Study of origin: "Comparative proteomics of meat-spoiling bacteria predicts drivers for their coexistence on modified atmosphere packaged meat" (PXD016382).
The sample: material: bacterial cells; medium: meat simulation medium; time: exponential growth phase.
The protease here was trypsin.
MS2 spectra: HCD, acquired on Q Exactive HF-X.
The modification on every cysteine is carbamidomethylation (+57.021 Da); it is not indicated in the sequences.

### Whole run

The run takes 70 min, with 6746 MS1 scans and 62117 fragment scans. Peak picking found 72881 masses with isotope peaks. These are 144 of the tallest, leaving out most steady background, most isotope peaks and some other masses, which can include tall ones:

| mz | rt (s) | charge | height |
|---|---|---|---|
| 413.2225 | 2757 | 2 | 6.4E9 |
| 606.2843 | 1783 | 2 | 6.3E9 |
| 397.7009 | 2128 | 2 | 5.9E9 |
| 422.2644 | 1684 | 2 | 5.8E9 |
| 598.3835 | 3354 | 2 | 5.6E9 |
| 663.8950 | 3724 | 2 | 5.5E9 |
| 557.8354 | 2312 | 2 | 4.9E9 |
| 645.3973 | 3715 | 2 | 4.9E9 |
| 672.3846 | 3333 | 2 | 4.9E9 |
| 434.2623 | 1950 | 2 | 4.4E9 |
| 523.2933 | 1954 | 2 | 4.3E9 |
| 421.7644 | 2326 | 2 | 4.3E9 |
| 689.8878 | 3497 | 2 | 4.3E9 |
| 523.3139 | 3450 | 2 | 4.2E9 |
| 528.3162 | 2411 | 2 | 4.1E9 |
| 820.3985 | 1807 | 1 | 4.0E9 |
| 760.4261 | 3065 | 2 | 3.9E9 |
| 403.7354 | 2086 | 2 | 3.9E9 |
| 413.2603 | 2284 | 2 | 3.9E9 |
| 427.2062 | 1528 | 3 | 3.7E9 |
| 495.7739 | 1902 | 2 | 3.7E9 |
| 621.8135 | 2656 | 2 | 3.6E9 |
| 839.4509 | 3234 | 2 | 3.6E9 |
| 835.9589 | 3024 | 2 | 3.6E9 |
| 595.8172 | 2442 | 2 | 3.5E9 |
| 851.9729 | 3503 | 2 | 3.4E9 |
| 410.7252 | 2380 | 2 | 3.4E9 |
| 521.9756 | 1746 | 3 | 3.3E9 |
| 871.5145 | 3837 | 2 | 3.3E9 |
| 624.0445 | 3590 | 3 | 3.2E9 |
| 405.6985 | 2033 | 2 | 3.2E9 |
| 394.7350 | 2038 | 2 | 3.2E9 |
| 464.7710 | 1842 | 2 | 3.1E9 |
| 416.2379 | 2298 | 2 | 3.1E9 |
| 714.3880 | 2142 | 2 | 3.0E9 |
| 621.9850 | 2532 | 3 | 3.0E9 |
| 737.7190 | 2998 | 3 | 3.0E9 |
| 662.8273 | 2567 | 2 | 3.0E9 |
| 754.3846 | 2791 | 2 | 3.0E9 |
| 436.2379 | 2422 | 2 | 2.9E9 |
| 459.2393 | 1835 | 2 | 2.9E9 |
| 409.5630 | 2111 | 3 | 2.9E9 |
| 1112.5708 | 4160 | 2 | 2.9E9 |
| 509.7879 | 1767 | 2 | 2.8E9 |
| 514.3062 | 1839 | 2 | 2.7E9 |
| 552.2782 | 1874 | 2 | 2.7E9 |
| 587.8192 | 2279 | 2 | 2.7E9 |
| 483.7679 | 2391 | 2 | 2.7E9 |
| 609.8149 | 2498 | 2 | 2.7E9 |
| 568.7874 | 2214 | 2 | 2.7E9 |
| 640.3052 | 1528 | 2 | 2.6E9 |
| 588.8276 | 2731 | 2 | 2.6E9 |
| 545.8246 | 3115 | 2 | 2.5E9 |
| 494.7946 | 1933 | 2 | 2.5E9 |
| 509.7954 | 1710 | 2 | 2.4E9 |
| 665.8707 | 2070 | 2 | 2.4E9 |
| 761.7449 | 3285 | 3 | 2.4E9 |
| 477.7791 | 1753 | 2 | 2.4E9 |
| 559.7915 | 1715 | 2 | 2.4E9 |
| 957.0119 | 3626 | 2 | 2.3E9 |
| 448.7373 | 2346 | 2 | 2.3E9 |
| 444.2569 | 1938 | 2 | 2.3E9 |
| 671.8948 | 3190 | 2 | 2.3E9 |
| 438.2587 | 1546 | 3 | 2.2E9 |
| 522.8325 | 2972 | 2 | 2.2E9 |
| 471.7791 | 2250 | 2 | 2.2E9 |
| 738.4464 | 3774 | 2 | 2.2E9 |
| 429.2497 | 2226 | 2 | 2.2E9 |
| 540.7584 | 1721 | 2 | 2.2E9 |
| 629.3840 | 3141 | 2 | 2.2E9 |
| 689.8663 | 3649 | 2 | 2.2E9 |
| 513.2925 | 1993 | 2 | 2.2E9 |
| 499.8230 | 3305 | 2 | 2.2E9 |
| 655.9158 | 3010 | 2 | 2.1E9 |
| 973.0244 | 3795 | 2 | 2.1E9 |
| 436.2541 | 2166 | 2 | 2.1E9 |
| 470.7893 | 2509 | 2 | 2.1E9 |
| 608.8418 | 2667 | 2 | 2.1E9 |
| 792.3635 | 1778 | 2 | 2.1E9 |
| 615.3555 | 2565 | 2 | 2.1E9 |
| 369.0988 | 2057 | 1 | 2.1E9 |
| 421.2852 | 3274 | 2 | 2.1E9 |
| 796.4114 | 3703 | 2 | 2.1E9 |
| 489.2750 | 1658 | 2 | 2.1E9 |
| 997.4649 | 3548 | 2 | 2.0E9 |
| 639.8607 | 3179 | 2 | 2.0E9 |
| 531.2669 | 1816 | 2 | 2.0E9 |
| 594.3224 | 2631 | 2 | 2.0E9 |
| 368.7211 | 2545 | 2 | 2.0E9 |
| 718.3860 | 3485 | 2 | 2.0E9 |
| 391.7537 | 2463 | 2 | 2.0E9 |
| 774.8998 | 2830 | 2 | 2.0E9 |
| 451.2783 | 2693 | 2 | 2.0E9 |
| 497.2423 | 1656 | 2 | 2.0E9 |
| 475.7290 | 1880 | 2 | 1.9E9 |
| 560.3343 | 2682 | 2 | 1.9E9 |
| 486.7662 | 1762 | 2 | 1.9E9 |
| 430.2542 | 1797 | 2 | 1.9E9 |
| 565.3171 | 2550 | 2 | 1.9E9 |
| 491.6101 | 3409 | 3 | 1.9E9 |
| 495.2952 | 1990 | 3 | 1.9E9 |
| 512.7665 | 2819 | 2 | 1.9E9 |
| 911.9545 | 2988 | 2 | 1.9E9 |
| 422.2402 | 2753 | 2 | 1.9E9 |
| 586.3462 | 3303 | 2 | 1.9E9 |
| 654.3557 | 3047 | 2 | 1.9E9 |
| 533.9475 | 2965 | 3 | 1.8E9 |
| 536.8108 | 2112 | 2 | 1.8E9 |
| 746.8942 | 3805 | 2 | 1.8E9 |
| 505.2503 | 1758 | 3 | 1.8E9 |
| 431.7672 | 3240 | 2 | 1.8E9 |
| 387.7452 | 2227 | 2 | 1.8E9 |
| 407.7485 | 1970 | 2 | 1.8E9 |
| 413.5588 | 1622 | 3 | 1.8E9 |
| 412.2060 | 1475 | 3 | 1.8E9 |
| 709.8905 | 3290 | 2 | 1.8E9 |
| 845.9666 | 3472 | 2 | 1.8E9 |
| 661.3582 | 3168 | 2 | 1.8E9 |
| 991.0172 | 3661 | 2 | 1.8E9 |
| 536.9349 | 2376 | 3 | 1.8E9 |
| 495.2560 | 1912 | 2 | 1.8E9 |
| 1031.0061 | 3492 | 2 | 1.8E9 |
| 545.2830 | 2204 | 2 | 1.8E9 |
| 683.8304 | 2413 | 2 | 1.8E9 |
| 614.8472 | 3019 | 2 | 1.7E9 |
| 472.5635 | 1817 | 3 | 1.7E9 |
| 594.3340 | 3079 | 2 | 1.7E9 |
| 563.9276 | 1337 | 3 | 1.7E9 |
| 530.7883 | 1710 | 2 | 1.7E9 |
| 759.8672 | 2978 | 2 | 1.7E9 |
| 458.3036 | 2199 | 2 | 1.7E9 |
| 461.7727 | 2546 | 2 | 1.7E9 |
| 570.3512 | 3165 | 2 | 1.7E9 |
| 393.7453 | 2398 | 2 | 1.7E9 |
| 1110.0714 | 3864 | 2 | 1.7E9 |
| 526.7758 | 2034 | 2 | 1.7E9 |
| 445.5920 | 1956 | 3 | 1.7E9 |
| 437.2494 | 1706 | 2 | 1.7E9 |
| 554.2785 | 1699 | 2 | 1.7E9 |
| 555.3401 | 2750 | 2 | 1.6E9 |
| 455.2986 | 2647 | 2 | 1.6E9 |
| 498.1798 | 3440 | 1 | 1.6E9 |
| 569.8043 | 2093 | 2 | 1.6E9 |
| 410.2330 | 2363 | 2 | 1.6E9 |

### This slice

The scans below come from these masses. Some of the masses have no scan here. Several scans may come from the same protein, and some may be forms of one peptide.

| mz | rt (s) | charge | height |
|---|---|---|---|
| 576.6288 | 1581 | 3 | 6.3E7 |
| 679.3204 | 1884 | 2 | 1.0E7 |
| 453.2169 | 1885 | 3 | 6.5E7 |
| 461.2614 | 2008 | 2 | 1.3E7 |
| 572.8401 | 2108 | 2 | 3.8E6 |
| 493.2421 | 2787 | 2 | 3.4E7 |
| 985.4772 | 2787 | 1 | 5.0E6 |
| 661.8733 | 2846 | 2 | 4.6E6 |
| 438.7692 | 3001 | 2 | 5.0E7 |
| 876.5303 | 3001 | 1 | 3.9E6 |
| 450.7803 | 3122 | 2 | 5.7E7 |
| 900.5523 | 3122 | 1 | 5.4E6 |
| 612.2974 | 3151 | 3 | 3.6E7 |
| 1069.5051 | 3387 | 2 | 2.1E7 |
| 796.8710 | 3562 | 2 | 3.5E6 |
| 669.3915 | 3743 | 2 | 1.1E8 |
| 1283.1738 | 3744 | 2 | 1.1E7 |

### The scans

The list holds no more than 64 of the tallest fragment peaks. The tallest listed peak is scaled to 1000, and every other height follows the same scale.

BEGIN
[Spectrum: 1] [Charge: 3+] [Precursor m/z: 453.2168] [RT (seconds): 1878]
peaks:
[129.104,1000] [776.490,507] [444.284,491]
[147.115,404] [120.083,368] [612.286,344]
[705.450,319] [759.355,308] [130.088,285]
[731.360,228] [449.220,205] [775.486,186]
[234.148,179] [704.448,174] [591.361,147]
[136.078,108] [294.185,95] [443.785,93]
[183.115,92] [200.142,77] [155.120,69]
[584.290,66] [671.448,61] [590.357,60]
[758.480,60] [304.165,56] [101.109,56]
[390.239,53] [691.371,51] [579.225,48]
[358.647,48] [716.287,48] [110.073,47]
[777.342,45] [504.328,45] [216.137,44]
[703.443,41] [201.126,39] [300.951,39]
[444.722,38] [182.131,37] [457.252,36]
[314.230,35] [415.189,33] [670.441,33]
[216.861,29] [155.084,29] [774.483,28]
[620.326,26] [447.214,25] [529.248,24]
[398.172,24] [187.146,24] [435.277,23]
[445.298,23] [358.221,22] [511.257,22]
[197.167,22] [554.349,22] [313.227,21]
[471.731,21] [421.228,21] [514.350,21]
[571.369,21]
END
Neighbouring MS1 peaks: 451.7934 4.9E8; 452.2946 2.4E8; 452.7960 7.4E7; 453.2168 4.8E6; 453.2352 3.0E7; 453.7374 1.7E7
Candidates, best first:
#1 QATDIIHCDER (90%)
Fragment matches: 110.073 -> immonium H, 304.165 -> y2+, 358.647 -> y5++, 398.172 -> b4-H2O+, 415.189 -> y6++, 447.214 -> parent-H2O+++, 471.731 -> y7++, 511.257 -> b5-H2O+, 529.248 -> y8++, 579.225 -> y4+, 716.287 -> y5+
Likely interfering peptide: KAISLGVSK (2+, m/z 451.79): 147.115 -> y1+, 200.142 -> b2+, 234.148 -> y2+, 313.227 -> b3+, 390.239 -> y4+, 590.357 -> y6+, 703.443 -> y7+, 774.483 -> y8+

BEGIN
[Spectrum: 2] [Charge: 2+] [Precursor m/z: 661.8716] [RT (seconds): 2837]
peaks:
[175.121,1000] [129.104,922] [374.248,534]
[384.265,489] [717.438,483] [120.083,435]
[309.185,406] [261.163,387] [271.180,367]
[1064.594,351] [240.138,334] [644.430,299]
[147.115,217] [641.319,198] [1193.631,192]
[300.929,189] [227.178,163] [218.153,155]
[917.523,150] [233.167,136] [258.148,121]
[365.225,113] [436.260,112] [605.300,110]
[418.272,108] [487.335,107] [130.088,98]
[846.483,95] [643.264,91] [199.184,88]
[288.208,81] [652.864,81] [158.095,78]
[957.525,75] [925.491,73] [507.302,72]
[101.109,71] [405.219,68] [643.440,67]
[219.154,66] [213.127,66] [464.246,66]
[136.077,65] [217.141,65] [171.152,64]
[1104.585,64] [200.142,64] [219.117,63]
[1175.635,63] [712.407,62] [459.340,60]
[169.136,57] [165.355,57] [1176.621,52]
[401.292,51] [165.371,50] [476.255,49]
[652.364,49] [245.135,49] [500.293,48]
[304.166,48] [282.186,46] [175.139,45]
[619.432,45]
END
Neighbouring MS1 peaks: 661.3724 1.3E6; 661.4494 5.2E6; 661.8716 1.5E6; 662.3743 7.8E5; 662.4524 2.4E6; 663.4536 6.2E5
Candidates, best first:
#1 KEFAEPLAAFAK isolated at M+1 (99%)
Fragment matches: 101.109 -> a1+, 120.083 -> immonium F, 129.104 -> y1-H2O+, 130.088 -> y1-NH3+, 147.115 -> y1+, 200.142 -> y2-H2O+, 218.153 -> y2+, 240.138 -> b2-H2O+, 258.148 -> b2+, 282.186 -> PLA internal, 365.225 -> y3+, 405.219 -> b3+, 436.260 -> y4+, 476.255 -> b4+, 500.293 -> PLAAF internal, 507.302 -> y5+, 605.300 -> b5+, 652.364 -> parent-H2O++, 652.864 -> parent-NH3++, 717.438 -> y7+, 846.483 -> y8+, 917.523 -> y9+, 957.525 -> b9+, 1064.594 -> y10+, 1104.585 -> b10+, 1175.635 -> b11+, 1176.621 -> y11-NH3+, 1193.631 -> y11+

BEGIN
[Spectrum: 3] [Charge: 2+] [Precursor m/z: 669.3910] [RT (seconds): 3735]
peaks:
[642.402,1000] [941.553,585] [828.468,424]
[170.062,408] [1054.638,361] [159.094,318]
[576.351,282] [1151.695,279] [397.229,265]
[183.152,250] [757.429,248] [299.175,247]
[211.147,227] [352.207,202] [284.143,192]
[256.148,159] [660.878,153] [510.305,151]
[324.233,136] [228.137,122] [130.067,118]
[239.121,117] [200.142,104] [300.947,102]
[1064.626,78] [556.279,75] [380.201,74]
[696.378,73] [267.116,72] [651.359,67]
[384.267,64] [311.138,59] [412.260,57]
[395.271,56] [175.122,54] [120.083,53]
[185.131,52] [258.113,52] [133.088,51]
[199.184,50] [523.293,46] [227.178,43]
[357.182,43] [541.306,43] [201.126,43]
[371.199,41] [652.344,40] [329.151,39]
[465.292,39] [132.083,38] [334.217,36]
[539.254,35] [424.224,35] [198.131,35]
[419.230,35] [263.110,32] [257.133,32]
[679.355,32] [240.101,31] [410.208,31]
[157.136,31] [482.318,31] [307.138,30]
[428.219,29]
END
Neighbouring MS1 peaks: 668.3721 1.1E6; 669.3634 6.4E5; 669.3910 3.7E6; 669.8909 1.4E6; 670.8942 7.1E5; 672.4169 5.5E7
Candidates, best first:
#1 WPILADPLSGLR (99%)
Fragment matches: 157.136 -> LA-CO internal, 159.094 -> immonium W, 175.122 -> y1+, 183.152 -> PI-CO internal, 185.131 -> LA internal, 199.184 -> IL-CO internal, 201.126 -> LS internal, 211.147 -> PI internal, 227.178 -> IL internal, 256.148 -> a2+, 284.143 -> b2+, 324.233 -> PIL internal, 395.271 -> PILA internal, 397.229 -> b3+, 576.351 -> y11++, 642.402 -> y6+, 660.878 -> parent-NH3++, 696.378 -> b6+, 757.429 -> y7+, 828.468 -> y8+, 941.553 -> y9+, 1054.638 -> y10+, 1151.695 -> y11+

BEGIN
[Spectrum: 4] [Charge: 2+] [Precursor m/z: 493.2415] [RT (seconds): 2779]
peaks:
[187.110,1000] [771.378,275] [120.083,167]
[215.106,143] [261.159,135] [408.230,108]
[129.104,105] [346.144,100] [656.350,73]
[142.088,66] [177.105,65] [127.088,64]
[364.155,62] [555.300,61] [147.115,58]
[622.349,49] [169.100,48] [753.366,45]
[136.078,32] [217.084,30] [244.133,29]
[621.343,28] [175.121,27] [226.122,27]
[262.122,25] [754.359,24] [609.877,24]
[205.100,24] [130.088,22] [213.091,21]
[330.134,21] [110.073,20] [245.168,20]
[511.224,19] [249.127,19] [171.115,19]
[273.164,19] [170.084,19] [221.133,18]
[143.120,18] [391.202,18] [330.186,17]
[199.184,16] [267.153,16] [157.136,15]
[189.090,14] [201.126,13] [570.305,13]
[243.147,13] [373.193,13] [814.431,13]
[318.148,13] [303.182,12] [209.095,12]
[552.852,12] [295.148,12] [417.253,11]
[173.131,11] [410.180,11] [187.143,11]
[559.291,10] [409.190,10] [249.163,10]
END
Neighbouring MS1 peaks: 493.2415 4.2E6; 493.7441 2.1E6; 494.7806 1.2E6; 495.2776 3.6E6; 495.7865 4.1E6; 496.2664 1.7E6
Candidates, best first:
#1 DVDTFFNK (99%)
Fragment matches: 120.083 -> immonium F, 129.104 -> y1-H2O+, 130.088 -> y1-NH3+, 147.115 -> y1+, 187.110 -> a2+, 189.090 -> DT-CO internal, 215.106 -> b2+, 217.084 -> DT internal, 221.133 -> TF-CO internal, 243.147 -> y2-H2O+, 244.133 -> y2-NH3+, 249.127 -> TF internal, 261.159 -> y2+, 262.122 -> FN internal, 267.153 -> FF-CO internal, 295.148 -> FF internal, 330.134 -> b3+, 346.144 -> DTF-H2O internal, 364.155 -> DTF internal, 391.202 -> y3-NH3+, 408.230 -> y3+, 409.190 -> FFN internal, 511.224 -> DTFF internal, 555.300 -> y4+, 656.350 -> y5+, 753.366 -> y6-H2O+, 754.359 -> y6-NH3+, 771.378 -> y6+

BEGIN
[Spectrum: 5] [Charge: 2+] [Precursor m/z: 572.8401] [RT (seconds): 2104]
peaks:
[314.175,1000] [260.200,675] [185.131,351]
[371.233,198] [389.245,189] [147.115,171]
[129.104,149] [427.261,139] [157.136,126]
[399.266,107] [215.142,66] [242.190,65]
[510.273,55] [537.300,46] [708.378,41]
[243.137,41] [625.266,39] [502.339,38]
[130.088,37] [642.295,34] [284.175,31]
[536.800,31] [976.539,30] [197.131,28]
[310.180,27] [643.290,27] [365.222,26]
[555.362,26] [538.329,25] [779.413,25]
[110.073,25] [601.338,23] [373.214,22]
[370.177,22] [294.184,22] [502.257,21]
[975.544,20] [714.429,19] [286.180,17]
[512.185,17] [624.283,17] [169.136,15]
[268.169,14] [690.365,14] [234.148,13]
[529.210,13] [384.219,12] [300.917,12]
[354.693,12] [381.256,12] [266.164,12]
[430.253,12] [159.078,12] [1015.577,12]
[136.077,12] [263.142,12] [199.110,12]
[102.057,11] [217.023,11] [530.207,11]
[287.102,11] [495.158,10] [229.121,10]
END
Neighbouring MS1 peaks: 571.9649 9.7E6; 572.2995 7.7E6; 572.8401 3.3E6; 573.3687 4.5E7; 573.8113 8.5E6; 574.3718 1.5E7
Candidates, best first:
#1 KGMIIVGPNSK isolated at M+1 (80%)
#2 anything else (20%)
Fragment matches: 129.104 -> y1-H2O+, 130.088 -> y1-NH3+, 147.115 -> y1+, 234.148 -> y2+, 430.253 -> b4+, 601.338 -> y6+, 714.429 -> y7+, 1015.577 -> y10+

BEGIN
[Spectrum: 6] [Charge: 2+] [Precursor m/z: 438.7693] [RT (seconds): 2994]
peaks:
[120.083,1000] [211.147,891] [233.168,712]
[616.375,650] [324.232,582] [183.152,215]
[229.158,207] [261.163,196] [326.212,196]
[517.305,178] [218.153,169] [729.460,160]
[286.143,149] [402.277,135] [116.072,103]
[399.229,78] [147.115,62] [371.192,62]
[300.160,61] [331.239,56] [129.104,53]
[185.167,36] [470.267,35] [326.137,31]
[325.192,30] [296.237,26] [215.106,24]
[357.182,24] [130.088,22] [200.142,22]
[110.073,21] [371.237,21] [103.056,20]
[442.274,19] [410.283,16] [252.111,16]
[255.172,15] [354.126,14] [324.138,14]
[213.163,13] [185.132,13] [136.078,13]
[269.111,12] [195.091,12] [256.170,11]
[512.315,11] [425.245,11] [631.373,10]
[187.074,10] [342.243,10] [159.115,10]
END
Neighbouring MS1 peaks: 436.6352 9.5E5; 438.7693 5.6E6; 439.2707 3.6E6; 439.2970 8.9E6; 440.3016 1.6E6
Candidates, best first:
#1 FLVDALAK (99%)
Fragment matches: 120.083 -> immonium F, 129.104 -> y1-H2O+, 130.088 -> y1-NH3+, 147.115 -> y1+, 185.132 -> AL internal, 185.167 -> LV-CO internal, 187.074 -> DA internal, 200.142 -> y2-H2O+, 213.163 -> LV internal, 215.106 -> VD internal, 218.153 -> y2+, 233.168 -> a2+, 256.170 -> ALA internal, 261.163 -> b2+, 286.143 -> VDA internal, 300.160 -> DAL internal, 331.239 -> y3+, 399.229 -> LVDA internal, 402.277 -> y4+, 517.305 -> y5+, 616.375 -> y6+, 729.460 -> y7+

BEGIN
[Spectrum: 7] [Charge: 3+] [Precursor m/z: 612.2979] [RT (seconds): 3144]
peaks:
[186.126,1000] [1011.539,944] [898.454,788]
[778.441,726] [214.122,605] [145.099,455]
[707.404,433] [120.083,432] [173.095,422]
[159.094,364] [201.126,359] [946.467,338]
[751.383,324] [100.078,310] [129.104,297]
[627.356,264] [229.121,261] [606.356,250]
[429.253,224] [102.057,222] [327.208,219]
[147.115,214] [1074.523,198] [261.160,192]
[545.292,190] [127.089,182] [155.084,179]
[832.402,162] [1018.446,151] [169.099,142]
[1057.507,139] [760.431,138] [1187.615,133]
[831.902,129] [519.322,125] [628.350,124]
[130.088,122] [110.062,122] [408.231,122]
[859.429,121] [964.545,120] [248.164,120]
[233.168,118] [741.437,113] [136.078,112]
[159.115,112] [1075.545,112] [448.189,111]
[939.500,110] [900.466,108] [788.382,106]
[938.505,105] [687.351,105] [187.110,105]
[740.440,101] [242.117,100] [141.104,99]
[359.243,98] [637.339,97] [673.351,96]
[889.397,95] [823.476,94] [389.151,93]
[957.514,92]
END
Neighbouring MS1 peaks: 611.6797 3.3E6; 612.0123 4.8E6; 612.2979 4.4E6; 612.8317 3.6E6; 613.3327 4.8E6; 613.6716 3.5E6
Candidates, best first:
#1 ATSSDWLQSWQHFNK (99%)
Fragment matches: 120.083 -> immonium F, 129.104 -> y1-H2O+, 130.088 -> y1-NH3+, 145.099 -> a2+, 147.115 -> y1+, 155.084 -> b2-H2O+, 159.094 -> immonium W, 173.095 -> b2+, 242.117 -> b3-H2O+, 261.160 -> y2+, 389.151 -> SDW internal, 408.231 -> y3+, 545.292 -> y4+, 673.351 -> y5+, 687.351 -> y10++, 788.382 -> y12++, 831.902 -> y13++, 832.402 -> y13++ 13C, 859.429 -> y6+, 946.467 -> y7+, 1057.507 -> y8-NH3+, 1074.523 -> y8+, 1187.615 -> y9+
Likely interfering peptide: ANKAELIESVATSTGLTK (3+, m/z 611.68): 248.164 -> y2+, 519.322 -> y5+, 606.356 -> y6+, 627.356 -> b6+, 707.404 -> y7+, 740.440 -> b7+, 778.441 -> y8+, 964.545 -> y10+

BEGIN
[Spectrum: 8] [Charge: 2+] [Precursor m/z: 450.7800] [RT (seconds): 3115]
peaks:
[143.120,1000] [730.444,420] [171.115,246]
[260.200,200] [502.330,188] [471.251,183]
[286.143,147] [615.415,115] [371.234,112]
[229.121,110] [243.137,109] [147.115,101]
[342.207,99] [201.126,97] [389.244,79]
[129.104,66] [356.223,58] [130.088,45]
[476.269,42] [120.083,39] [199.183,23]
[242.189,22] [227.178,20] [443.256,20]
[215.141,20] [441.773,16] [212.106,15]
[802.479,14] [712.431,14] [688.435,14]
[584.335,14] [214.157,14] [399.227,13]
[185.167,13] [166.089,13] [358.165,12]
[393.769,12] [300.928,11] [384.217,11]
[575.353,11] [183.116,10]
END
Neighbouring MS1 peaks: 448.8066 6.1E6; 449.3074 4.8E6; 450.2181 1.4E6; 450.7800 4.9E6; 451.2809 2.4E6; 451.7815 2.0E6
Candidates, best first:
#1 GLDIIEIK (99%)
Fragment matches: 129.104 -> y1-H2O+, 130.088 -> y1-NH3+, 143.120 -> a2+, 147.115 -> y1+, 171.115 -> b2+, 199.183 -> II-CO internal, 201.126 -> LD-CO internal, 215.141 -> IE-CO internal, 227.178 -> II internal, 229.121 -> LD internal, 242.189 -> y2-H2O+, 243.137 -> IE internal, 260.200 -> y2+, 286.143 -> b3+, 342.207 -> LDI internal, 356.223 -> IIE internal, 371.234 -> y3-H2O+, 389.244 -> y3+, 399.227 -> b4+, 441.773 -> parent-H2O++, 471.251 -> DIIE internal, 502.330 -> y4+, 615.415 -> y5+, 712.431 -> y6-H2O+, 730.444 -> y6+

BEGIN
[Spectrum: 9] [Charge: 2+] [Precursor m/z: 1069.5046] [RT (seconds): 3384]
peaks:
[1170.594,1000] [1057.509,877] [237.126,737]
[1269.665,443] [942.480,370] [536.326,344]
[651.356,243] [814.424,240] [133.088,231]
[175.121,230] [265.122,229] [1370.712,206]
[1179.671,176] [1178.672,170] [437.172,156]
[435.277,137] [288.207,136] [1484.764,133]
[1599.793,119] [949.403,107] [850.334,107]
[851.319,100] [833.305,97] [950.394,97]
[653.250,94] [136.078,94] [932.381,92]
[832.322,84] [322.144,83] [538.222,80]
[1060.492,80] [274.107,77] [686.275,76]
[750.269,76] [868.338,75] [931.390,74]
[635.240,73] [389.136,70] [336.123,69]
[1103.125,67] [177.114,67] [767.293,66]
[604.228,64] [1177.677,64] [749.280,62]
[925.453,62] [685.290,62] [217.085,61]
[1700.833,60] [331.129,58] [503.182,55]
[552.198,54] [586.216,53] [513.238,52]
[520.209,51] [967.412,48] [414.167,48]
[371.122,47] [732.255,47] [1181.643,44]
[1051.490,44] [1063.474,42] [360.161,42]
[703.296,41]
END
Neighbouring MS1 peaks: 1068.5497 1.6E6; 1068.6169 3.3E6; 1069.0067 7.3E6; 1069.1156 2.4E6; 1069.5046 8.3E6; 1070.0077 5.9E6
Candidates, best first:
#1 TYGDTDNTVIDQYDTFLR isolated at M+1 (90%)
Fragment matches: 136.078 -> immonium Y, 175.121 -> y1+, 217.085 -> DT internal, 237.126 -> a2+, 265.122 -> b2+, 274.107 -> GDT internal, 288.207 -> y2+, 322.144 -> b3+, 331.129 -> TDN internal, 336.123 -> YGD internal, 389.136 -> GDTD internal, 435.277 -> y3+, 437.172 -> b4+, 520.209 -> b5-H2O+, 536.326 -> y4+, 538.222 -> b5+, 635.240 -> b6-H2O+, 651.356 -> y5+, 653.250 -> b6+, 749.280 -> b7-H2O+, 750.269 -> b7-NH3+, 767.293 -> b7+, 814.424 -> y6+, 850.334 -> b8-H2O+, 851.319 -> b8-NH3+, 868.338 -> b8+, 925.453 -> y7-NH3+, 942.480 -> y7+, 949.403 -> b9-H2O+, 950.394 -> b9-NH3+, 967.412 -> b9+, 1057.509 -> y8+, 1060.492 -> parent-NH3++, 1063.474 -> b10-NH3+, 1170.594 -> y9+, 1269.665 -> y10+, 1370.712 -> y11+, 1484.764 -> y12+, 1599.793 -> y13+, 1700.833 -> y14+

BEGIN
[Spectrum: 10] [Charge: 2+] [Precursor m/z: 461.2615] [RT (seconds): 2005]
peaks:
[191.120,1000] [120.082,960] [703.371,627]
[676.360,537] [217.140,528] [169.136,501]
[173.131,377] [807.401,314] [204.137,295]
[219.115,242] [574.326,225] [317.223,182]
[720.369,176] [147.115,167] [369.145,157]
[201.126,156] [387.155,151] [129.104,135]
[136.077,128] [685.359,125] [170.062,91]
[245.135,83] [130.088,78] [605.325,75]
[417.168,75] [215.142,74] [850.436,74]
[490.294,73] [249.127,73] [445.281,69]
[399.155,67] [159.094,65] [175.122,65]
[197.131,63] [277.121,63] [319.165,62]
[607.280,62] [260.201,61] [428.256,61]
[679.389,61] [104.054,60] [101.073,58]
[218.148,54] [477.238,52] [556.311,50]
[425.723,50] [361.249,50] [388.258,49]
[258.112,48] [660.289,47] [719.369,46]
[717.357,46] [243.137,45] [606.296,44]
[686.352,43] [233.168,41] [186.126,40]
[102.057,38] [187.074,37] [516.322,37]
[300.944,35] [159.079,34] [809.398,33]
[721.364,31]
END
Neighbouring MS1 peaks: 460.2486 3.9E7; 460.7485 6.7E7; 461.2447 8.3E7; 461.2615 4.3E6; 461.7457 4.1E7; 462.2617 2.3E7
Candidates, best first:
#1 ELYQAVAK (90%)
Fragment matches: 101.073 -> immonium Q, 102.057 -> a1+, 129.104 -> y1-H2O+, 130.088 -> y1-NH3+, 136.077 -> immonium Y, 147.115 -> y1+, 201.126 -> y2-NH3+, 215.142 -> a2+, 243.137 -> b2+, 317.223 -> y3+, 388.258 -> y4+, 516.322 -> y5+, 679.389 -> y6+, 686.352 -> b6-H2O+
Likely interfering peptide: AFEEQIGK (2+, m/z 461.24): 204.137 -> y2+, 219.115 -> b2+, 445.281 -> y4+, 574.326 -> y5+, 703.371 -> y6+, 850.436 -> y7+

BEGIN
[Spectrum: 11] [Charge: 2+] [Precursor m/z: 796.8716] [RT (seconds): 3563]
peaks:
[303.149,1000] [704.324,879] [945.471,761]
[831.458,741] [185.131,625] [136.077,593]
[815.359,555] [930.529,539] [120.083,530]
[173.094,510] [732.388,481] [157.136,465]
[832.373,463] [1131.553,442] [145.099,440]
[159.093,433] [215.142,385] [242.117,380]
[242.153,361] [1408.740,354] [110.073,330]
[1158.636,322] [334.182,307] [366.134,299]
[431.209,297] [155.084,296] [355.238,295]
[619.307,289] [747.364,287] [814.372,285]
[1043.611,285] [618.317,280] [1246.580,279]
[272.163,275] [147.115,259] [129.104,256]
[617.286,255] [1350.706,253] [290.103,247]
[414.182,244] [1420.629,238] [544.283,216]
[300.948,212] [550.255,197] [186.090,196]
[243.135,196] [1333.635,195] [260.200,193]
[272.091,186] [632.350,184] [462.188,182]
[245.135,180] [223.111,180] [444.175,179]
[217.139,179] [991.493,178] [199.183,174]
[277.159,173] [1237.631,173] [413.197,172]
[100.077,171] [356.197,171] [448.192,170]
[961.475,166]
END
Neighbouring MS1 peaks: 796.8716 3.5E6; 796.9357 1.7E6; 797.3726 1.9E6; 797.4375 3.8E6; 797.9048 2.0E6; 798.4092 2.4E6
Compared with scan 7, the neutral mass is about 242.14 Da lighter. The peaks in common include scan 7's b2+. Moved by the same mass: scan 7's y4+ to 303.149 (y2+ here), y5+ to 431.209 (y3+ here), y6+ to 617.286 (y4+ here), y7+ to 704.324 (y5+ here), y9+ to 945.471 (y7+ here).
Candidates, best first:
#1 ATSSDWLQSWQHF (99%)
Fragment matches: 110.073 -> immonium H, 120.083 -> immonium F, 145.099 -> a2+, 155.084 -> b2-H2O+, 159.093 -> immonium W, 173.094 -> b2+, 242.117 -> b3-H2O+, 242.153 -> LQ internal, 272.091 -> SSD-H2O internal, 290.103 -> SSD internal, 303.149 -> y2+, 413.197 -> y3-H2O+, 414.182 -> y3-NH3+, 431.209 -> y3+, 444.175 -> b5-H2O+, 462.188 -> b5+, 617.286 -> y4+, 704.324 -> y5+, 814.372 -> y6-H2O+, 815.359 -> y6-NH3+, 945.471 -> y7+, 1131.553 -> y8+, 1246.580 -> y9+

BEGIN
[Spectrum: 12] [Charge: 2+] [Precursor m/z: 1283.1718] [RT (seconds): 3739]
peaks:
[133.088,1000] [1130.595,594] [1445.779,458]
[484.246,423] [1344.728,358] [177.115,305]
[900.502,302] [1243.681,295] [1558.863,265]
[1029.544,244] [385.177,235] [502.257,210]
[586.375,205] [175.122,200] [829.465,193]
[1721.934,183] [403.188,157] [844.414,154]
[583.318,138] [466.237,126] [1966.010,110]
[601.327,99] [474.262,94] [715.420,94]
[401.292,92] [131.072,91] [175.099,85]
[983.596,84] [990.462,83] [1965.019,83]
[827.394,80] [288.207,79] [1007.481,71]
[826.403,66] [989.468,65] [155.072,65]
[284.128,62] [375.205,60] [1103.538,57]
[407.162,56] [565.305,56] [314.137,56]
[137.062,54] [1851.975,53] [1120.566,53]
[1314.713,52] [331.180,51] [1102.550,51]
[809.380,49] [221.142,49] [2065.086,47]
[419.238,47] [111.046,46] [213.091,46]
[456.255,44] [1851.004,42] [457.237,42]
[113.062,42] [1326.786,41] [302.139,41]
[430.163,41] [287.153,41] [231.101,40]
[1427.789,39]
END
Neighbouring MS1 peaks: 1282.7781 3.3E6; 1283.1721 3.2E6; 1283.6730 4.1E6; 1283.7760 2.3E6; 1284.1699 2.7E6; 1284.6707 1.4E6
Candidates, best first:
#1 ATETVVNEYLTTLTEANEGQLIR (99%)
Fragment matches: 175.122 -> y1+, 213.091 -> TE-H2O internal, 231.101 -> TE internal, 284.128 -> b3-H2O+, 288.207 -> y2+, 302.139 -> b3+, 385.177 -> b4-H2O+, 401.292 -> y3+, 403.188 -> b4+, 407.162 -> NEY internal, 474.262 -> a5+, 484.246 -> b5-H2O+, 502.257 -> b5+, 583.318 -> b6-H2O+, 586.375 -> y5+, 601.327 -> b6+, 715.420 -> y6+, 826.403 -> b8-H2O+, 827.394 -> b8-NH3+, 829.465 -> y7+, 844.414 -> b8+, 900.502 -> y8+, 989.468 -> b9-H2O+, 990.462 -> b9-NH3+, 1007.481 -> b9+, 1029.544 -> y9+, 1102.550 -> b10-H2O+, 1103.538 -> b10-NH3+, 1120.566 -> b10+, 1130.595 -> y10+, 1243.681 -> y11+, 1344.728 -> y12+, 1445.779 -> y13+, 1558.863 -> y14+, 1721.934 -> y15+, 1965.019 -> y17+, 1966.010 -> y17+ 13C

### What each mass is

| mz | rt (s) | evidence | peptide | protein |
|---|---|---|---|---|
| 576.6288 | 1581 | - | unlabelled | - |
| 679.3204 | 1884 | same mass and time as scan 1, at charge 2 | QATDIIHCDER | menD |
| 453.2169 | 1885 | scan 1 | QATDIIHCDER | menD |
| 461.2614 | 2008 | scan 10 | ELYQAVAK | menD |
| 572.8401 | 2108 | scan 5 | KGMIIVGPNSK isolated at M+1 (uncertain) | menD, if the peptide is right |
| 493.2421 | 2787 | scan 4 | DVDTFFNK | menD |
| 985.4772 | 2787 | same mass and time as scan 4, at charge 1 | DVDTFFNK | menD |
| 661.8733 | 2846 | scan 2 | KEFAEPLAAFAK isolated at M+1 | menD |
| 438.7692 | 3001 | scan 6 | FLVDALAK | menD |
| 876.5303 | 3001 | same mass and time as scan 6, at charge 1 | FLVDALAK | menD |
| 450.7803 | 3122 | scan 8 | GLDIIEIK | menD |
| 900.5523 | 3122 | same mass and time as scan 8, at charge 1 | GLDIIEIK | menD |
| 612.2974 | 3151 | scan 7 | ATSSDWLQSWQHFNK | menD |
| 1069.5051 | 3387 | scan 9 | TYGDTDNTVIDQYDTFLR isolated at M+1 | menD |
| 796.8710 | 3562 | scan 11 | ATSSDWLQSWQHF | menD |
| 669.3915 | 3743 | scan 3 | WPILADPLSGLR | menD |
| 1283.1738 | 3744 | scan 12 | ATETVVNEYLTTLTEANEGQLIR | menD |

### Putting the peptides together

- Scans 1, 2, 3, 4, 6, 7, 8, 9, 10, 11 and 12: 11 peptides of 2-succinyl-5-enolpyruvyl-6-hydroxy-3-cyclohexene-1-carboxylate synthase (menD, A0A7Z8CZF7). These scans cover residues 233-244, 248-277, 329-347, 352-389, 411-418, 546-553 and 565-572 of its 581 residues. Scan 5 may belong here too.